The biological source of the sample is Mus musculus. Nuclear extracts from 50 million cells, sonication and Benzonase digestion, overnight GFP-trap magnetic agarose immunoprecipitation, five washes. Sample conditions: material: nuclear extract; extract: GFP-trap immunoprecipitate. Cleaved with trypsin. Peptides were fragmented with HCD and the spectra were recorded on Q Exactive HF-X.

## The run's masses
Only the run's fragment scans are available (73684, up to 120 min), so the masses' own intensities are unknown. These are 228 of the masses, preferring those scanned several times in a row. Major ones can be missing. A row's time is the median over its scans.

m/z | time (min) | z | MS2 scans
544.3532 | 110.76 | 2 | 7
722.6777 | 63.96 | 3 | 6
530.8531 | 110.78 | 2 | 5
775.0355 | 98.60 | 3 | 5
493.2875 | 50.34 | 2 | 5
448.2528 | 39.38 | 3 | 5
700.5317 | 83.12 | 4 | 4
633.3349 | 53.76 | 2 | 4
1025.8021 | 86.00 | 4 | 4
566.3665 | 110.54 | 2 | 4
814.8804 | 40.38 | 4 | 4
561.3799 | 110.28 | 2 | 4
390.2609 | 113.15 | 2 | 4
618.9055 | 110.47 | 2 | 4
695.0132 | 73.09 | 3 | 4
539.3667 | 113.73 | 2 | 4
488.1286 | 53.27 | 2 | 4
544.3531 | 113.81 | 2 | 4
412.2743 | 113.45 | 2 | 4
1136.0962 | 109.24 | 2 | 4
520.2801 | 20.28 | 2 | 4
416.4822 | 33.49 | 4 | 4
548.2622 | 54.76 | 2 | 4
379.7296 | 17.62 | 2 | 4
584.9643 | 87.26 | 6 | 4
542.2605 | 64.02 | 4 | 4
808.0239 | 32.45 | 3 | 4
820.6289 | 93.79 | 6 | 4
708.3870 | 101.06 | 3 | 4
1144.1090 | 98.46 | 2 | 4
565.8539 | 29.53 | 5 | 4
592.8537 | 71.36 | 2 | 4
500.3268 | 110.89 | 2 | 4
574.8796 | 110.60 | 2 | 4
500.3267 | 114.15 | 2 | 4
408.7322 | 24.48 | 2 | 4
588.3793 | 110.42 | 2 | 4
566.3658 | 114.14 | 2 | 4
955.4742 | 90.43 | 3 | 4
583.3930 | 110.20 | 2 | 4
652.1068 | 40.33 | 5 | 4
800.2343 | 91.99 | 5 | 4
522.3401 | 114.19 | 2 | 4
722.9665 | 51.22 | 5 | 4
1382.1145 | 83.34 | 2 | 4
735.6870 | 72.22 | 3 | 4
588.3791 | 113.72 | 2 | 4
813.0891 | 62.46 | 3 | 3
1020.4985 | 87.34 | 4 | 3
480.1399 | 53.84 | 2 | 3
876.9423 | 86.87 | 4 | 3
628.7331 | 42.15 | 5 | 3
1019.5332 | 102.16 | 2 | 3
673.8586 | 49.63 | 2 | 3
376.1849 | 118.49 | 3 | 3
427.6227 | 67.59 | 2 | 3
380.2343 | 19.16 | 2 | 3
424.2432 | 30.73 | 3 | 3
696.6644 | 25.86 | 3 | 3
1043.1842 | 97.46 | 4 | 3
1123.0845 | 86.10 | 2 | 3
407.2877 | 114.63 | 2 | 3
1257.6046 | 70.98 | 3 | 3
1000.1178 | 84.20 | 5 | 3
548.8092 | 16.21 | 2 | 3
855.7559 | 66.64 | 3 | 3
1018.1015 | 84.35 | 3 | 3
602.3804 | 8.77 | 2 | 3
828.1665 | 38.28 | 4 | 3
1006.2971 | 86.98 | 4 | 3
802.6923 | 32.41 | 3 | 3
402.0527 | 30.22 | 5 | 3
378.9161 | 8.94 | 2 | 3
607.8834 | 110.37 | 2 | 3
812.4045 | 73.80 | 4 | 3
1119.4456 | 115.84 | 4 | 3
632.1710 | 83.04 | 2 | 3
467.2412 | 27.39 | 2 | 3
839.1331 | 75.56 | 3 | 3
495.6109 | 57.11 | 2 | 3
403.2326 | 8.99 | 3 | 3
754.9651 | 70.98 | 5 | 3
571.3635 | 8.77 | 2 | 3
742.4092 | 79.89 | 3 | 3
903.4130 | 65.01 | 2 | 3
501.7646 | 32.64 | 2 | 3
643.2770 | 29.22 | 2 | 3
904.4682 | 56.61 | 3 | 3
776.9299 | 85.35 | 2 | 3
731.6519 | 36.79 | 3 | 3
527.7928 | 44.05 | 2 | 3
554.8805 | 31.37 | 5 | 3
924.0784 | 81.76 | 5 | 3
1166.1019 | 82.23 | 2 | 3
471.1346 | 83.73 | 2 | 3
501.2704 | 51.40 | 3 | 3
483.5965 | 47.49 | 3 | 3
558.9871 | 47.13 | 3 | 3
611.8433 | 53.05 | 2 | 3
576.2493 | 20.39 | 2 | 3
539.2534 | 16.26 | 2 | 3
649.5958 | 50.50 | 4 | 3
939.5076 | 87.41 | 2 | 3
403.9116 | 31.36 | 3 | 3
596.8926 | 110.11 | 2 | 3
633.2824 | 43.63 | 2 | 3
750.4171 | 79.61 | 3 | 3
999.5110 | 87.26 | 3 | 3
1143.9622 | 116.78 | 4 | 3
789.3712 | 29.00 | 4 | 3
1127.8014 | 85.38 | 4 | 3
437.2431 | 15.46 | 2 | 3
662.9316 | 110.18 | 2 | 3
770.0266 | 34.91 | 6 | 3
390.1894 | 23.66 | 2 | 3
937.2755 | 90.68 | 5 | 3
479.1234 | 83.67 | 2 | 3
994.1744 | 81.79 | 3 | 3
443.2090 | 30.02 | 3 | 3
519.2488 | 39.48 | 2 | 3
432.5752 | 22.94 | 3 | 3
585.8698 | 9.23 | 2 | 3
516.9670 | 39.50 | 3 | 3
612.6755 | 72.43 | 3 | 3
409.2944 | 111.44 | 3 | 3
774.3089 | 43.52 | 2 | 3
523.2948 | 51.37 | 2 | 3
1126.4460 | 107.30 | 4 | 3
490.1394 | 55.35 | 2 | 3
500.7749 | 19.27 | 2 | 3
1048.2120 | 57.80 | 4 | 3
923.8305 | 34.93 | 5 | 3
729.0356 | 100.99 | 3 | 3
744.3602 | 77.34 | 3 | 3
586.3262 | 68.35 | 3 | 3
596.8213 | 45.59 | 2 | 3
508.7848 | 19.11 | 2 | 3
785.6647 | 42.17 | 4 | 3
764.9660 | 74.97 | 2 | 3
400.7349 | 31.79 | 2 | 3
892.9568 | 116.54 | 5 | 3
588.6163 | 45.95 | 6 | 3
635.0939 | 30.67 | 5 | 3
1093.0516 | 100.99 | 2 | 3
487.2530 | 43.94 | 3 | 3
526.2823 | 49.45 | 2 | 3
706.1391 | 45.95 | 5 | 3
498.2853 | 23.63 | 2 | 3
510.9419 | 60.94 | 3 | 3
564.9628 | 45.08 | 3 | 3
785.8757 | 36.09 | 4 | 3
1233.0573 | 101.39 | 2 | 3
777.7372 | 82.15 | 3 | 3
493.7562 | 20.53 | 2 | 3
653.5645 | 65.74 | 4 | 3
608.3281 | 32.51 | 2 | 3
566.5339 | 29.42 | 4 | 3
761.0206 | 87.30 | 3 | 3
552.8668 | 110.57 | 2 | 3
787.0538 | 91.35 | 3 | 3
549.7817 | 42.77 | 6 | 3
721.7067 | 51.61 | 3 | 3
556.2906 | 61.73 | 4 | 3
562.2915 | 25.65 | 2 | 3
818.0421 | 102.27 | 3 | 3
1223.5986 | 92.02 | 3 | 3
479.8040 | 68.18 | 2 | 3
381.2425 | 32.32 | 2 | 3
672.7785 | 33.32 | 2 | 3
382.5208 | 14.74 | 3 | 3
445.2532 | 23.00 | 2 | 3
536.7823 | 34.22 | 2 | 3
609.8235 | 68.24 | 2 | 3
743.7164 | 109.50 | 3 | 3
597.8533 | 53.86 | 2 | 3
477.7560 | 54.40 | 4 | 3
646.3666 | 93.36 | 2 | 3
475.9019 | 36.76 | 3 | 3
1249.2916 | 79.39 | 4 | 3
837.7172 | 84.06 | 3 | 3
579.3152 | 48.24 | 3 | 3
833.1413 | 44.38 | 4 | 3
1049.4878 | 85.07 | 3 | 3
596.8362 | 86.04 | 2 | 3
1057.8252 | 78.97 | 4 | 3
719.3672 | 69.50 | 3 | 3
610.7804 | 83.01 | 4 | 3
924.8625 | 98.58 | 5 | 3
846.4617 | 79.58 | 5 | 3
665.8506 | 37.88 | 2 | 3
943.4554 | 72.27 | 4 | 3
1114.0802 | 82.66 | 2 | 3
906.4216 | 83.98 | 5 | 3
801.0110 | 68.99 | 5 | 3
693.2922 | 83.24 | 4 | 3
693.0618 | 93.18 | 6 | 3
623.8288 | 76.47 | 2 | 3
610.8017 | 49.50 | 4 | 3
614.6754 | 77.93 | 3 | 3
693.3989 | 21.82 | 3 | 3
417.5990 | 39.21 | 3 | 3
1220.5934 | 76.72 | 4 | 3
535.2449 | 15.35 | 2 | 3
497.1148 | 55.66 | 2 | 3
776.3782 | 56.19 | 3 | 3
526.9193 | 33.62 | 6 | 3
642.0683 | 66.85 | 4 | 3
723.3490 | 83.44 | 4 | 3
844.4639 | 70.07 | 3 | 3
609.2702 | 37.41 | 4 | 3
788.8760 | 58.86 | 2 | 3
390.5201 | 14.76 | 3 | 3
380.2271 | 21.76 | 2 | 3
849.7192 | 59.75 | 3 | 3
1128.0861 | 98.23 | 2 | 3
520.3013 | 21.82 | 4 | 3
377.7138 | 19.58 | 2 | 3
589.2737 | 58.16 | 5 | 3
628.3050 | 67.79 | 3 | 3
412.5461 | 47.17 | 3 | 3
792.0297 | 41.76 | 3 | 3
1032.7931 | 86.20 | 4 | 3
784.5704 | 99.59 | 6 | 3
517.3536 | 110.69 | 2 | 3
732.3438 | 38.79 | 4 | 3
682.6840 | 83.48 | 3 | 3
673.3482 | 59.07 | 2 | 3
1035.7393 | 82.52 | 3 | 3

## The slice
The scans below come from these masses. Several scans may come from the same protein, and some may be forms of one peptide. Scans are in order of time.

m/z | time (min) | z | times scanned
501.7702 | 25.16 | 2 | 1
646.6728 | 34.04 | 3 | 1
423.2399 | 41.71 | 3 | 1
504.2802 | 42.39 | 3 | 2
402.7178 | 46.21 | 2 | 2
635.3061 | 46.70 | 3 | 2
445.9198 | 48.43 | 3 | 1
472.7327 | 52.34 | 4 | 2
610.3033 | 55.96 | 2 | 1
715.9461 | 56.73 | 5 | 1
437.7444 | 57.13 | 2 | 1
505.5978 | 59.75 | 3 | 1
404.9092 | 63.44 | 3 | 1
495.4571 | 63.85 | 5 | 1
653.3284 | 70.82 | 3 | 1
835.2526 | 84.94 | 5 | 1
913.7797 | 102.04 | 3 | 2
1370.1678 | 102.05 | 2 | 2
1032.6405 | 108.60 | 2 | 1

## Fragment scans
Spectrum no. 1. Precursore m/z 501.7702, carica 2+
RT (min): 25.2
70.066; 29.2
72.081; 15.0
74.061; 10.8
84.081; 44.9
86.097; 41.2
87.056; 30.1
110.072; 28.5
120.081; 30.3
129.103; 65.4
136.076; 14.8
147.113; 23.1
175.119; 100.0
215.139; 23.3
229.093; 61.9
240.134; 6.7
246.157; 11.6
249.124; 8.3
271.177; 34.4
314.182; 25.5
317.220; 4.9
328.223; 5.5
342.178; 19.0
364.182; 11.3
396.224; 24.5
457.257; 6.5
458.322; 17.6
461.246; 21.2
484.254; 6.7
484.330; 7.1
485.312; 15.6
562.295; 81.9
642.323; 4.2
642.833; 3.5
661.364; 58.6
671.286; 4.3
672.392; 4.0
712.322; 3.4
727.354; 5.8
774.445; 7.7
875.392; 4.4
Fragment assignments:
175.119: y1 +R
461.246: y4 +GTQ
562.295: y5 +T
661.364: y6 +V
774.445: y7 +L
229.093: b3 +GGN
342.178: b4 +L
87.056: a2
314.182: a4
72.081: immonium V
74.061: immonium T
86.097: immonium L/I
Best match: GGNLVTGTQR
Chance of being right: 99%

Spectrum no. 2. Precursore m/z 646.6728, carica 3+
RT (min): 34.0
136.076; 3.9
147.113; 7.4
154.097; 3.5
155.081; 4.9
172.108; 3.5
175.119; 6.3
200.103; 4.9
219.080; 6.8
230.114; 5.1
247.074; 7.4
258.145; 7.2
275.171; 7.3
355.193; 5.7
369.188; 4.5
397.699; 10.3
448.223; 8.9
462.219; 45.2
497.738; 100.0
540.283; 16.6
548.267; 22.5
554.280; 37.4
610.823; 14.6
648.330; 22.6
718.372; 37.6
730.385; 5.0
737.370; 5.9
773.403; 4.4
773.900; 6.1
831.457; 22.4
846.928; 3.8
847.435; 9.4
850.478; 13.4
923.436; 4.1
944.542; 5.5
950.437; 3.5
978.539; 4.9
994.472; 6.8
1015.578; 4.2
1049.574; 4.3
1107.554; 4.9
Fragment assignments:
147.113: y1 +K
275.171: y2 +Q
548.267: y5 +GSE
718.372: y7 +AV
831.457: y8 +L
944.542: y9 +L
1015.578: y10 +A
230.114: b2 +TQ
737.370: b6
369.188: b6++
397.699: b7++ +G
923.436: b8 +E
462.219: b8++
994.472: b9 +A
497.738: b9++
1107.554: b10 +L
554.280: b10++
610.823: b11++ +L
258.145: y2-NH3
Best match: TQVRDHGEALLAVGSEQK
Chance of being right: 99%

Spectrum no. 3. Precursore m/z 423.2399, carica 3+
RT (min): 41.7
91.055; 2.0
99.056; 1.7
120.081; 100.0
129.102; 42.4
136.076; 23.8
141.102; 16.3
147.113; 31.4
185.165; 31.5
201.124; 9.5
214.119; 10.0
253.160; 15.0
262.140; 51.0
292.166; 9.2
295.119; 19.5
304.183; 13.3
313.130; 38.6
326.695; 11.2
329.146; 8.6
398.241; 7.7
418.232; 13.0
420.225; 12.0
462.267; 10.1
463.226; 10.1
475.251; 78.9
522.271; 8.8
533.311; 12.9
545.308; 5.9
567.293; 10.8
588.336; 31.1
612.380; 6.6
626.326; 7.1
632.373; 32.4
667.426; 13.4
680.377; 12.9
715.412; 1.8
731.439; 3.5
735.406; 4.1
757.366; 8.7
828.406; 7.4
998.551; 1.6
Fragment assignments:
147.113: y1 +K
262.140: y2 +D
418.232: y4 +GV
475.251: y5 +G
588.336: y6 +L
735.406: y7 +F
292.166: b2 +YK
420.225: b3 +Q
533.311: b4 +I
680.377: b5 +F
129.102: y1-H2O
214.119: internal GGV
329.146: internal GGVD
120.081: immonium F
136.076: immonium Y
Best match: YKQIFLGGVDK
Chance of being right: 99%

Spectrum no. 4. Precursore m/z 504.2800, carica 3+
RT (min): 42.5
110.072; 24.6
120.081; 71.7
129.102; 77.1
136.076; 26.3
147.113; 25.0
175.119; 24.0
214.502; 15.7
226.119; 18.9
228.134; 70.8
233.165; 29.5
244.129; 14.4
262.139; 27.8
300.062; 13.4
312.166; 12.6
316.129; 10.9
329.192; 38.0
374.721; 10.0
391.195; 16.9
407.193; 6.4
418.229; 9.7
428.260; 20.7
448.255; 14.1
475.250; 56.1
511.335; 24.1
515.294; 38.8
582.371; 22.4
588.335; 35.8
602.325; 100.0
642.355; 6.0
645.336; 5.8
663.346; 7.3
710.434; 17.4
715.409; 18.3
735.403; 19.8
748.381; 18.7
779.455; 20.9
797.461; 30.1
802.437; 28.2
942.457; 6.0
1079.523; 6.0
Compared with scan 3, the neutral mass is about 243.12 Da heavier. Shared peaks include scan 3's y1, y2, y4, y5, y6 and y7. Shifted by that mass: that scan's b3 to 663.346 (b5 here).
Fragment assignments:
147.113: y1 +K
262.139: y2 +D
418.229: y4 +GV
475.250: y5 +G
588.335: y6 +L
735.403: y7 +F
244.129: b2 +DK
407.193: b3 +Y
663.346: b5 +KQ
129.102: y1-H2O
226.119: b2-H2O
645.336: b5-H2O
228.134: internal LGG
120.081: immonium F
136.076: immonium Y
Best match: DKYKQIFLGGVDK
Chance of being right: 99%

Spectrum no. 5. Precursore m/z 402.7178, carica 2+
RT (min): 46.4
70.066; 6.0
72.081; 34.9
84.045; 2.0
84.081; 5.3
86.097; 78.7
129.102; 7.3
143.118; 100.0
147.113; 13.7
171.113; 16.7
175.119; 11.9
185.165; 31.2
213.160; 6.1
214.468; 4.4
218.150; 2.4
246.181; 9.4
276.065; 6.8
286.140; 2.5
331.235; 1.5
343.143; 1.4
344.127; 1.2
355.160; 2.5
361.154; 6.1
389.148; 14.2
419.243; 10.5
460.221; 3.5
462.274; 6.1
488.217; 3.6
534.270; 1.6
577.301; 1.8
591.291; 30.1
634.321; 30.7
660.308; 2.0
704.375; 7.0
Fragment assignments:
147.113: y1 +K
246.181: y2 +V
462.274: y4 +CL
577.301: y5 +D
634.321: y6 +G
171.113: b2 +GL
129.102: y1-H2O
143.118: a2
276.065: internal GDC
286.140: internal LGD
389.148: internal LGDC
72.081: immonium V
84.081: immonium K-NH3
86.097: immonium L/I
Best match: GLGDCLVK
Chance of being right: 99%
Apparently also in the isolation window: VLGDLMR [z=2] - y1 175.119, b2 213.160, y3 419.243, y4 534.270, y5 591.291, y6 704.375

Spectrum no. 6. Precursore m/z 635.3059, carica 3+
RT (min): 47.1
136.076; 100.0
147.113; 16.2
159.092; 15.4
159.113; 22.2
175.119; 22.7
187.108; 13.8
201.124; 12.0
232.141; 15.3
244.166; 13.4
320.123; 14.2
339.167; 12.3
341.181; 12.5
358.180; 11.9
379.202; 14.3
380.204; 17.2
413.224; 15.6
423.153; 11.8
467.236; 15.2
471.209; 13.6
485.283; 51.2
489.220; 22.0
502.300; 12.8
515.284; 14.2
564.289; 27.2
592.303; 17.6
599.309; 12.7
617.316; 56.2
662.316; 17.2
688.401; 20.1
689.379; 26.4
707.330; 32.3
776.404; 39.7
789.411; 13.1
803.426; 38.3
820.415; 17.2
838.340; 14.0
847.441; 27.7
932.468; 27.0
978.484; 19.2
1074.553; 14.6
Fragment assignments:
147.113: y1 +K
592.303: y4 +CWR
707.330: y5 +D
820.415: y6 +L
978.484: y8 +GT
515.284: b5
662.316: b6 +M[+15.9949]
136.076: immonium Y
159.092: immonium W
Best match: KGTDIM[+15.9949]YTGTLDCWRK
Chance of being right: 90%

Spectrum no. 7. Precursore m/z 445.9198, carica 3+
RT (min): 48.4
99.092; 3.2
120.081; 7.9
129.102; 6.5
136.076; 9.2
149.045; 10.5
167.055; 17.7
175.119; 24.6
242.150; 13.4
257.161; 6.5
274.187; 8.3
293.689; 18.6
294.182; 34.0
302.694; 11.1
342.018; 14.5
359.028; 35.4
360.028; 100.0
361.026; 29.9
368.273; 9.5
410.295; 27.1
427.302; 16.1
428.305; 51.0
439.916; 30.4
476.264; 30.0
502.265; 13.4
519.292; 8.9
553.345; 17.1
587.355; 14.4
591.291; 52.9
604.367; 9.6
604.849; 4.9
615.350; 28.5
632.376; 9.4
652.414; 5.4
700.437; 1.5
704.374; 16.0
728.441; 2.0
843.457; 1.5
Fragment assignments:
175.119: y1 +R
274.187: y2 +V
476.264: y4 +CV
591.291: y5 +D
704.374: y6 +I
519.292: b4
632.376: b5 +I
257.161: y2-NH3
502.265: b4-NH3
615.350: b5-NH3
843.457: b7-NH3
439.916: p-H2O+++
136.076: immonium Y
Best match: QYK[+42.0470]GIIDCVVR
Chance of being right: 85%
Competing matches: something unlisted 15%

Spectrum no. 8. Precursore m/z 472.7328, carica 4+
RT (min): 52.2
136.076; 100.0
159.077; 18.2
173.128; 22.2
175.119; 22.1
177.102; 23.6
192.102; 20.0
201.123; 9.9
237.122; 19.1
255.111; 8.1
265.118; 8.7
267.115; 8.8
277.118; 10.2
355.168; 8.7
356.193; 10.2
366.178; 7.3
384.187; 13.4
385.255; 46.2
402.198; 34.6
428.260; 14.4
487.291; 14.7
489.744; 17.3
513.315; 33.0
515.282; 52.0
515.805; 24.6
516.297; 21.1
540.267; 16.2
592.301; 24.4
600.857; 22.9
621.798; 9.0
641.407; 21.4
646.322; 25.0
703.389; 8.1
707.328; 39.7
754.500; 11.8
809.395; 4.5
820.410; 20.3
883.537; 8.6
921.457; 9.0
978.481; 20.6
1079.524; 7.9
Compared with scan 6, this peptide measures about 15.99 Da lighter. The peaks in common include scan 6's b5, y4, y5, y6 and y8. Shifted by that mass: that scan's b6 to 646.322.
Fragment assignments:
592.301: y4
707.328: y5 +D
820.410: y6 +L
921.457: y7 +T
978.481: y8 +G
489.744: y8++
1079.524: y9 +T
540.267: y9++
621.798: y10++ +Y
402.198: b4
515.282: b5 +I
646.322: b6 +M
384.187: b4-H2O
159.077: internal GT
237.122: internal YT-CO
265.118: internal YT
136.076: immonium Y
Best match: KGTDIMYTGTLDCWRK
Chance of being right: 99%
Apparently also in the isolation window: GGTGLFELKQPLR [z=3] - y1 175.119, y3 385.255, y4 513.315, y5 641.407, y7 883.537

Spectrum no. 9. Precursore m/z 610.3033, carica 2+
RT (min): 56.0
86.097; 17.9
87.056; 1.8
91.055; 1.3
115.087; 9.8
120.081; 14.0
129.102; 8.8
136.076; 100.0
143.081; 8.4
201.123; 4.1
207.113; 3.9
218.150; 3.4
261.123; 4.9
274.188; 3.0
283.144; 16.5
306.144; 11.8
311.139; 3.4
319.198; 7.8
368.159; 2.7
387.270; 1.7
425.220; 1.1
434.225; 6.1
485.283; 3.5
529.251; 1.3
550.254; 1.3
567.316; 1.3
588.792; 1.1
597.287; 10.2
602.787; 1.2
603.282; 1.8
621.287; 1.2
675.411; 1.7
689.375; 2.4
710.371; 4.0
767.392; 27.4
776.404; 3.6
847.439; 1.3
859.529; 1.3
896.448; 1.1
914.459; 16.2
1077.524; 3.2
Fragment assignments:
218.150: y2 +AK
319.198: y3 +T
434.225: y4 +D
597.287: y5 +Y
710.371: y6 +I
767.392: y7 +G
914.459: y8 +F
1077.524: y9 +Y
143.081: b2 +AA
306.144: b3 +Y
129.102: y1-H2O
201.123: y2-NH3
896.448: y8-H2O
115.087: a2
283.144: internal YF-CO
311.139: internal YF
368.159: internal YFG
86.097: immonium L/I
120.081: immonium F
136.076: immonium Y
Best match: AAYFGIYDTAK
Chance of being right: 99%

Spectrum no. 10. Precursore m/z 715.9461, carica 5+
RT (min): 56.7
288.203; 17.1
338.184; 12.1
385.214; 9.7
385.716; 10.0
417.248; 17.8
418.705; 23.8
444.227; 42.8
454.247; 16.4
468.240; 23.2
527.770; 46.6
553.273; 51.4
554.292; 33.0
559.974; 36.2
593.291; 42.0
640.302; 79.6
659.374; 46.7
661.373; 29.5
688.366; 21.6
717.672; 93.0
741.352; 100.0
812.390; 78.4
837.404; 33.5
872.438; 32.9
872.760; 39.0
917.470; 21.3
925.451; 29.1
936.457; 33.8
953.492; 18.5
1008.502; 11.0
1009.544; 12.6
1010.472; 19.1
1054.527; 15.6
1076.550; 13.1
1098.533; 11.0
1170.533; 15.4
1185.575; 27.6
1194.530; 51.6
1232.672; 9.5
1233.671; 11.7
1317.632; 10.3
Fragment assignments:
338.184: y2 +YR
553.273: y4 +SQ
640.302: y5 +S
741.352: y6 +T
812.390: y7 +A
917.470: b8
1054.527: b9 +H
527.770: b9++
1185.575: b10 +M
593.291: b10++
Best match: [+42.0106]-SYKPNLTAHMPAAALNAGSVHSPSTSMATSSQYR
Chance of being right: 60%
Competing matches: something unlisted 40%

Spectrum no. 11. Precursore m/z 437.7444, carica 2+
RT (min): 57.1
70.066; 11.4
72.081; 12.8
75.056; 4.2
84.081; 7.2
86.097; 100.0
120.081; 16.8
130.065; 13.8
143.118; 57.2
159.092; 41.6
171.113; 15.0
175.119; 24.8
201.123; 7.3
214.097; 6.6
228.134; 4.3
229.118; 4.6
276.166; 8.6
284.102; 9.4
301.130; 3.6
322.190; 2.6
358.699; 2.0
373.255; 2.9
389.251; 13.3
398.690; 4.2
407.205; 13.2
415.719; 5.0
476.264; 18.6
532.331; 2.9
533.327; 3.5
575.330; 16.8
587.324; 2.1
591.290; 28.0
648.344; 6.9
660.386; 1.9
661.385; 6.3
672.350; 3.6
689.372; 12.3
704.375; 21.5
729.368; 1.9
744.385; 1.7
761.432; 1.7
Compared with scan 7, the neutral mass is about 461.26 Da lighter. Shared peaks include scan 7's y1, y4, y5 and y6. Shifted by that mass: that scan's b5 to 171.113 (b2 here).
Fragment assignments:
175.119: y1 +R
373.255: y3 +VV
476.264: y4 +C
591.290: y5 +D
704.375: y6 +I
171.113: b2 +GI
143.118: a2
201.123: internal ID-CO
229.118: internal ID
72.081: immonium V
86.097: immonium L/I
Best match: GIIDCVVR
Chance of being right: 99%

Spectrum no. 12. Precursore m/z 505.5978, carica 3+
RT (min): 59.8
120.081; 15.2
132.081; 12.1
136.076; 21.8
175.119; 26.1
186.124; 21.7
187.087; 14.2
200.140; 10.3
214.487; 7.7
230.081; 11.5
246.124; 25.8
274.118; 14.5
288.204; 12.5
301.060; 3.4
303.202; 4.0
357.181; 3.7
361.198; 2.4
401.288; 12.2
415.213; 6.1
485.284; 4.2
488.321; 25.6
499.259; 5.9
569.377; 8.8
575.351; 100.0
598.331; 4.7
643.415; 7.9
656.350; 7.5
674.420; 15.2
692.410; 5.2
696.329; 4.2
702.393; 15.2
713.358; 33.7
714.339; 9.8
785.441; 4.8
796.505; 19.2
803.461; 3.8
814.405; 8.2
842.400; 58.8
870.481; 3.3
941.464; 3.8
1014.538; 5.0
Fragment assignments:
415.213: y3 +HMK
656.350: y5 +LQ
870.481: y7 +TL
1014.538: y9 +GS
274.118: b2 +SW
499.259: y9-NH3++
842.400: b8-NH3
246.124: a2
Best match: SWLNGSTLLQHMK
Chance of being right: 90%
Apparently also in the isolation window: NLRDVDEVSSLLR [z=3] - y1 175.119, y2 288.204, y3 401.288, y4 488.321, y5 575.351, b5 598.331, y6 674.420, b6 713.358, y7 803.461, b8 941.464

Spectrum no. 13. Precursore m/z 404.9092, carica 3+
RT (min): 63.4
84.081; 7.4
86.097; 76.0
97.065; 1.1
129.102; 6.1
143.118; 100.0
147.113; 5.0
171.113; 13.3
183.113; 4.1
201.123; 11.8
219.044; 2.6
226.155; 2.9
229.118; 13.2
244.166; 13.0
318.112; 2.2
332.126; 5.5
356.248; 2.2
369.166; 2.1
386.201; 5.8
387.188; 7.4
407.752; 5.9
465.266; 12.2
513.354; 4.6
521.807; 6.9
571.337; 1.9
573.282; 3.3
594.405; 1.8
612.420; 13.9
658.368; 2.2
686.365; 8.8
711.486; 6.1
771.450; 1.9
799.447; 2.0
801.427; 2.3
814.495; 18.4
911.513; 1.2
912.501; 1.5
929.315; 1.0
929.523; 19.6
Relative to scan 11, the neutral mass is about 338.23 Da heavier. The peaks in common include that scan's b2. Shifted by that mass: that scan's y1 to 513.354 (y4 here), y3 to 711.486 (y6 here), y4 to 814.495 (y7 here), y5 to 929.523 (y8 here).
Fragment assignments:
147.113: y1 +K
244.166: y2 +P
513.354: y4 +RI
612.420: y5 +V
711.486: y6 +V
356.248: y6++
814.495: y7 +C
407.752: y7++
929.523: y8 +D
465.266: y8++
521.807: y9++ +I
171.113: b2 +GI
129.102: y1-H2O
226.155: y2-H2O
911.513: y8-H2O
912.501: y8-NH3
143.118: a2
201.123: internal ID-CO
219.044: internal DC
229.118: internal ID
318.112: internal DCV
332.126: internal IDC
84.081: immonium K-NH3
86.097: immonium L/I
Best match: GIIDCVVRIPK
Chance of being right: 99%

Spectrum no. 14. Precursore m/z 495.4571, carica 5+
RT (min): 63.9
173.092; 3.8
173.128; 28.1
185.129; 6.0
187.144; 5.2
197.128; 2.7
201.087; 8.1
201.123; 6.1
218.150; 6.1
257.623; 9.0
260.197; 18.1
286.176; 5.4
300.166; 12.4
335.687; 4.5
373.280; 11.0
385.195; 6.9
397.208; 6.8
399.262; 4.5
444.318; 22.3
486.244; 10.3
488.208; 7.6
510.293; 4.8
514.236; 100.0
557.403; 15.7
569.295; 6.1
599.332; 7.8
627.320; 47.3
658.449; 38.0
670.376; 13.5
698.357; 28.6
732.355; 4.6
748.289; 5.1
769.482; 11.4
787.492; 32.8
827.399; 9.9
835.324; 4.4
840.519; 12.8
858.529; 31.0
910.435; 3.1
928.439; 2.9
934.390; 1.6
Fragment assignments:
260.197: y2 +LK
373.280: y3 +L
187.144: y3++
185.129: b2 +AI
399.262: b4 +LT
599.332: y10-NH3++
627.320: b6-H2O
Best match: AILTMDEQEDLPKDMLEQLLK
Chance of being right: 60%
Competing matches: something unlisted 40%
Apparently also in the isolation window: NRNELAETLALLK [z=3] - b3 385.195, y4 444.318, b4 514.236, y5 557.403, y6 658.449, b6 698.357, y7 787.492, b7 827.399, y8 858.529

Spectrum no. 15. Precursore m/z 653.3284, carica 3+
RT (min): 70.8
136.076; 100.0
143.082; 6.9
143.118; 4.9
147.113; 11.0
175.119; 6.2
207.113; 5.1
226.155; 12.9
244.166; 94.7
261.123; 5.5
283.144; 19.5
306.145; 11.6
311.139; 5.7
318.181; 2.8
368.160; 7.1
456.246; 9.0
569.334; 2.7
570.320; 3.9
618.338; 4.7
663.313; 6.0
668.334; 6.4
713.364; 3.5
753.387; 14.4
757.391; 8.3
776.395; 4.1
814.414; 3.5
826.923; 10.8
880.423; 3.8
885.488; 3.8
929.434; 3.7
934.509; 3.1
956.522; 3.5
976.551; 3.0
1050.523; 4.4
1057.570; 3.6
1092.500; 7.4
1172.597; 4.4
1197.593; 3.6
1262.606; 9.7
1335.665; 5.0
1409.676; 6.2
Compared with scan 9, this peptide measures about 738.37 Da heavier. Shared peaks include that scan's b2 and b3. Shifted by that mass: that scan's y2 to 956.522 (y9 here), y3 to 1057.570 (y10 here), y4 to 1172.597 (y11 here), y5 to 1335.665 (y12 here).
Fragment assignments:
147.113: y1 +K
244.166: y2 +P
456.246: y4 +PD
569.334: y5 +L
757.391: y7 +GM
885.488: y8 +K
956.522: y9 +A
1057.570: y10 +T
1172.597: y11 +D
1335.665: y12 +Y
668.334: y12++
753.387: y14++ +GI
826.923: y15++ +F
143.082: b2 +AA
306.145: b3 +Y
226.155: y2-H2O
283.144: internal YF-CO
311.139: internal YF
318.181: internal FGI
368.160: internal YFG
136.076: immonium Y
Best match: AAYFGIYDTAKGMLPDPK
Chance of being right: 99%

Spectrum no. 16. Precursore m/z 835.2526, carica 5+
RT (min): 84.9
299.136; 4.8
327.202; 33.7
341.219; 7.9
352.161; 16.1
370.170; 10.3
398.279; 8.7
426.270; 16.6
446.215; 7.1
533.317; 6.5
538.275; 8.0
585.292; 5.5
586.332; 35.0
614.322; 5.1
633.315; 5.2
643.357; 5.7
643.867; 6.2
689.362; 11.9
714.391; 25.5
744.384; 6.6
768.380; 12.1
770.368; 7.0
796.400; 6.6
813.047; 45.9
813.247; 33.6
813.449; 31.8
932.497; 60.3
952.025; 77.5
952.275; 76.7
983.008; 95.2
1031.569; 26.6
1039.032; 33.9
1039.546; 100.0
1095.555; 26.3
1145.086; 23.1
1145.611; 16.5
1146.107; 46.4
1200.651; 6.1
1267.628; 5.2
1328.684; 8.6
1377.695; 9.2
Fragment assignments:
932.497: y8
1031.569: y9 +V
446.215: b9++
714.391: b14++
1146.107: b22-H2O++
Best match: M[+15.9949]RGMLASGAPNLVIPICTLIQLFLCGIWLVTSPPFIDR
Chance of being right: 15%
Competing matches: MRGM[+15.9949]LASGAPNLVIPICTLIQLFLCGIWLVTSPPFIDR 10%; something unlisted 75%

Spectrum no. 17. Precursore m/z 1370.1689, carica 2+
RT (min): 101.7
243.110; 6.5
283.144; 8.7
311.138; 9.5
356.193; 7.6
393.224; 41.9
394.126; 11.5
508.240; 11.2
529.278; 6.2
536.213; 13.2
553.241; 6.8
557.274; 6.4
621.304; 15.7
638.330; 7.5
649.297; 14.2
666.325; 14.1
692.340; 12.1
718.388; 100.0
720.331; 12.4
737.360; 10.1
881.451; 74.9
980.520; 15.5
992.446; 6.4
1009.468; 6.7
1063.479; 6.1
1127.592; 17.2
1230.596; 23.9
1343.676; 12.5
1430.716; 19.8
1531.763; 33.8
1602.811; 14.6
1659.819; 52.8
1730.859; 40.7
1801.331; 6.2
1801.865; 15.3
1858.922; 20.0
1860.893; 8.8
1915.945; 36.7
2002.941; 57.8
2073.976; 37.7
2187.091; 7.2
Fragment assignments:
393.224: y3 +FAR
718.388: y6 +PLD
881.451: y7 +Y
980.520: y8 +V
1127.592: y9 +F
1230.596: y10 +C
1343.676: y11 +L
1430.716: y12 +S
1531.763: y13 +T
1602.811: y14 +A
1659.819: y15 +G
1730.859: y16 +A
1858.922: y18 +GA
1915.945: y19 +G
2187.091: y22 +LAS
311.138: b2 +YF
553.241: b5 +AGN
666.325: b6 +L
737.360: b7 +A
1009.468: b11
536.213: b5-NH3
649.297: b6-NH3
720.331: b7-NH3
992.446: b11-NH3
1063.479: b12-NH3
283.144: a2
638.330: a6
243.110: internal AGN
356.193: internal AGNL
Best match: YFAGNLASGGAAGATSLCFVYPLDFAR
Chance of being right: 99%

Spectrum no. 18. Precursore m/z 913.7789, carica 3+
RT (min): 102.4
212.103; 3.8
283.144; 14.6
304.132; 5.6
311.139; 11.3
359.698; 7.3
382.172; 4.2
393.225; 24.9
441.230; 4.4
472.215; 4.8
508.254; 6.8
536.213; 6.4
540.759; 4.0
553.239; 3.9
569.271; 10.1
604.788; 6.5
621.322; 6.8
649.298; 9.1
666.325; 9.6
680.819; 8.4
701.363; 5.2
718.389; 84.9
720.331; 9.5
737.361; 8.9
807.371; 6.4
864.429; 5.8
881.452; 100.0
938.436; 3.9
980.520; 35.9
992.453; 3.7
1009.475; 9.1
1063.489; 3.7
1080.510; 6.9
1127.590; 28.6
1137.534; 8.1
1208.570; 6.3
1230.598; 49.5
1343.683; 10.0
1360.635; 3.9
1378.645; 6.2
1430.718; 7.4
Same neutral mass as scan 17, in a different charge state. Recurring here: scan 17's y3, y6, y7, y8, y9, y10, y11 and y12.
Fragment assignments:
393.225: y3 +FAR
508.254: y4 +D
718.389: y6 +PL
359.698: y6++
881.452: y7 +Y
441.230: y7++
980.520: y8 +V
1127.590: y9 +F
1230.598: y10 +C
1343.683: y11 +L
1430.718: y12 +S
311.139: b2 +YF
382.172: b3 +A
553.239: b5 +GN
666.325: b6 +L
737.361: b7 +A
938.436: b10 +SGG
1009.475: b11 +A
1080.510: b12 +A
1137.534: b13 +G
1208.570: b14 +A
701.363: y6-NH3
864.429: y7-NH3
536.213: b5-NH3
649.298: b6-NH3
720.331: b7-NH3
807.371: b8-NH3
992.453: b11-NH3
1063.489: b12-NH3
1378.645: b16-H2O
283.144: a2
304.132: internal SLC
Best match: YFAGNLASGGAAGATSLCFVYPLDFAR
Chance of being right: 99%

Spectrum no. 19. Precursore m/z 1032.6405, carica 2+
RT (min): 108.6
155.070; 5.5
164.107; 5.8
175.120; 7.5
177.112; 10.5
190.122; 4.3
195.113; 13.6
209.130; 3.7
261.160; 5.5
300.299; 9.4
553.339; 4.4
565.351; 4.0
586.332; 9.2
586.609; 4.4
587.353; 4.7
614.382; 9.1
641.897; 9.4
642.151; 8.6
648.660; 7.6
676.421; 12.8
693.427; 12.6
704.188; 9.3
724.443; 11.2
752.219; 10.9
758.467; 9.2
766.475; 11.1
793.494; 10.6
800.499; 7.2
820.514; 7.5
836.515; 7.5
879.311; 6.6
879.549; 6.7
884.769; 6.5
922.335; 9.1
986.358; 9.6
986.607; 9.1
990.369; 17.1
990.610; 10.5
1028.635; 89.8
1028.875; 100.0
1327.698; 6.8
Fragment assignments: no assignments
Best match: unassigned

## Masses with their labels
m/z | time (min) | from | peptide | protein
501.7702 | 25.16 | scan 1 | GGNLVTGTQR | Khnyn
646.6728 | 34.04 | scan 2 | TQVRDHGEALLAVGSEQK | Dmrtc1c2
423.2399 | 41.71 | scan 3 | YKQIFLGGVDK | Slc25a5
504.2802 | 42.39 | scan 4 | DKYKQIFLGGVDK | Slc25a5
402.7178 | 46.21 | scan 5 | GLGDCLVK | Slc25a5
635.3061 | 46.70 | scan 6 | KGTDIM[+15.9949]YTGTLDCWRK | Slc25a5
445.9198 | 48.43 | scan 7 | QYK[+42.0470]GIIDCVVR | Slc25a5 (or a close relative)
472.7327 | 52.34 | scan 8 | KGTDIMYTGTLDCWRK | Slc25a5
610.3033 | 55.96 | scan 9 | AAYFGIYDTAK | Slc25a5
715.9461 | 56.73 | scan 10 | [+42.0106]-SYKPNLTAHMPAAALNAGSVHSPSTSMATSSQYR (uncertain) | Cdk2ap1, if the peptide is right
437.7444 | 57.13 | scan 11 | GIIDCVVR | Slc25a5 (or a close relative)
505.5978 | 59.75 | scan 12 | SWLNGSTLLQHMK | Fbxl18
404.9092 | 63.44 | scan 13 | GIIDCVVRIPK | Slc25a5 (or a close relative)
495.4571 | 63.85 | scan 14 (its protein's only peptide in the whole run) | AILTMDEQEDLPKDMLEQLLK (uncertain) | Daam1, if the peptide is right (rests on one peptide)
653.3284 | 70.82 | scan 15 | AAYFGIYDTAKGMLPDPK | Slc25a5
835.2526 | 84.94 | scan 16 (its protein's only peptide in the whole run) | M[+15.9949]RGMLASGAPNLVIPICTLIQLFLCGIWLVTSPPFIDR (only a guess) | Vmn2r8, if the peptide is right (rests on one peptide)
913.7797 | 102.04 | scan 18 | YFAGNLASGGAAGATSLCFVYPLDFAR | Slc25a5 (or a close relative)
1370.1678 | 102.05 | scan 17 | YFAGNLASGGAAGATSLCFVYPLDFAR | Slc25a5 (or a close relative)
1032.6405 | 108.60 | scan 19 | unknown | -

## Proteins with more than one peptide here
- Scans 3, 4, 5, 6, 7, 8, 9, 11, 13, 15, 17 and 18: 10 peptides of ADP/ATP translocase 2 (Slc25a5, P51881). These scans cover residues 50-63, 93-105, 112-138, 156-163, 189-206 and 245-260 of its 298 residues. 4 of the peptides could also come from a close relative.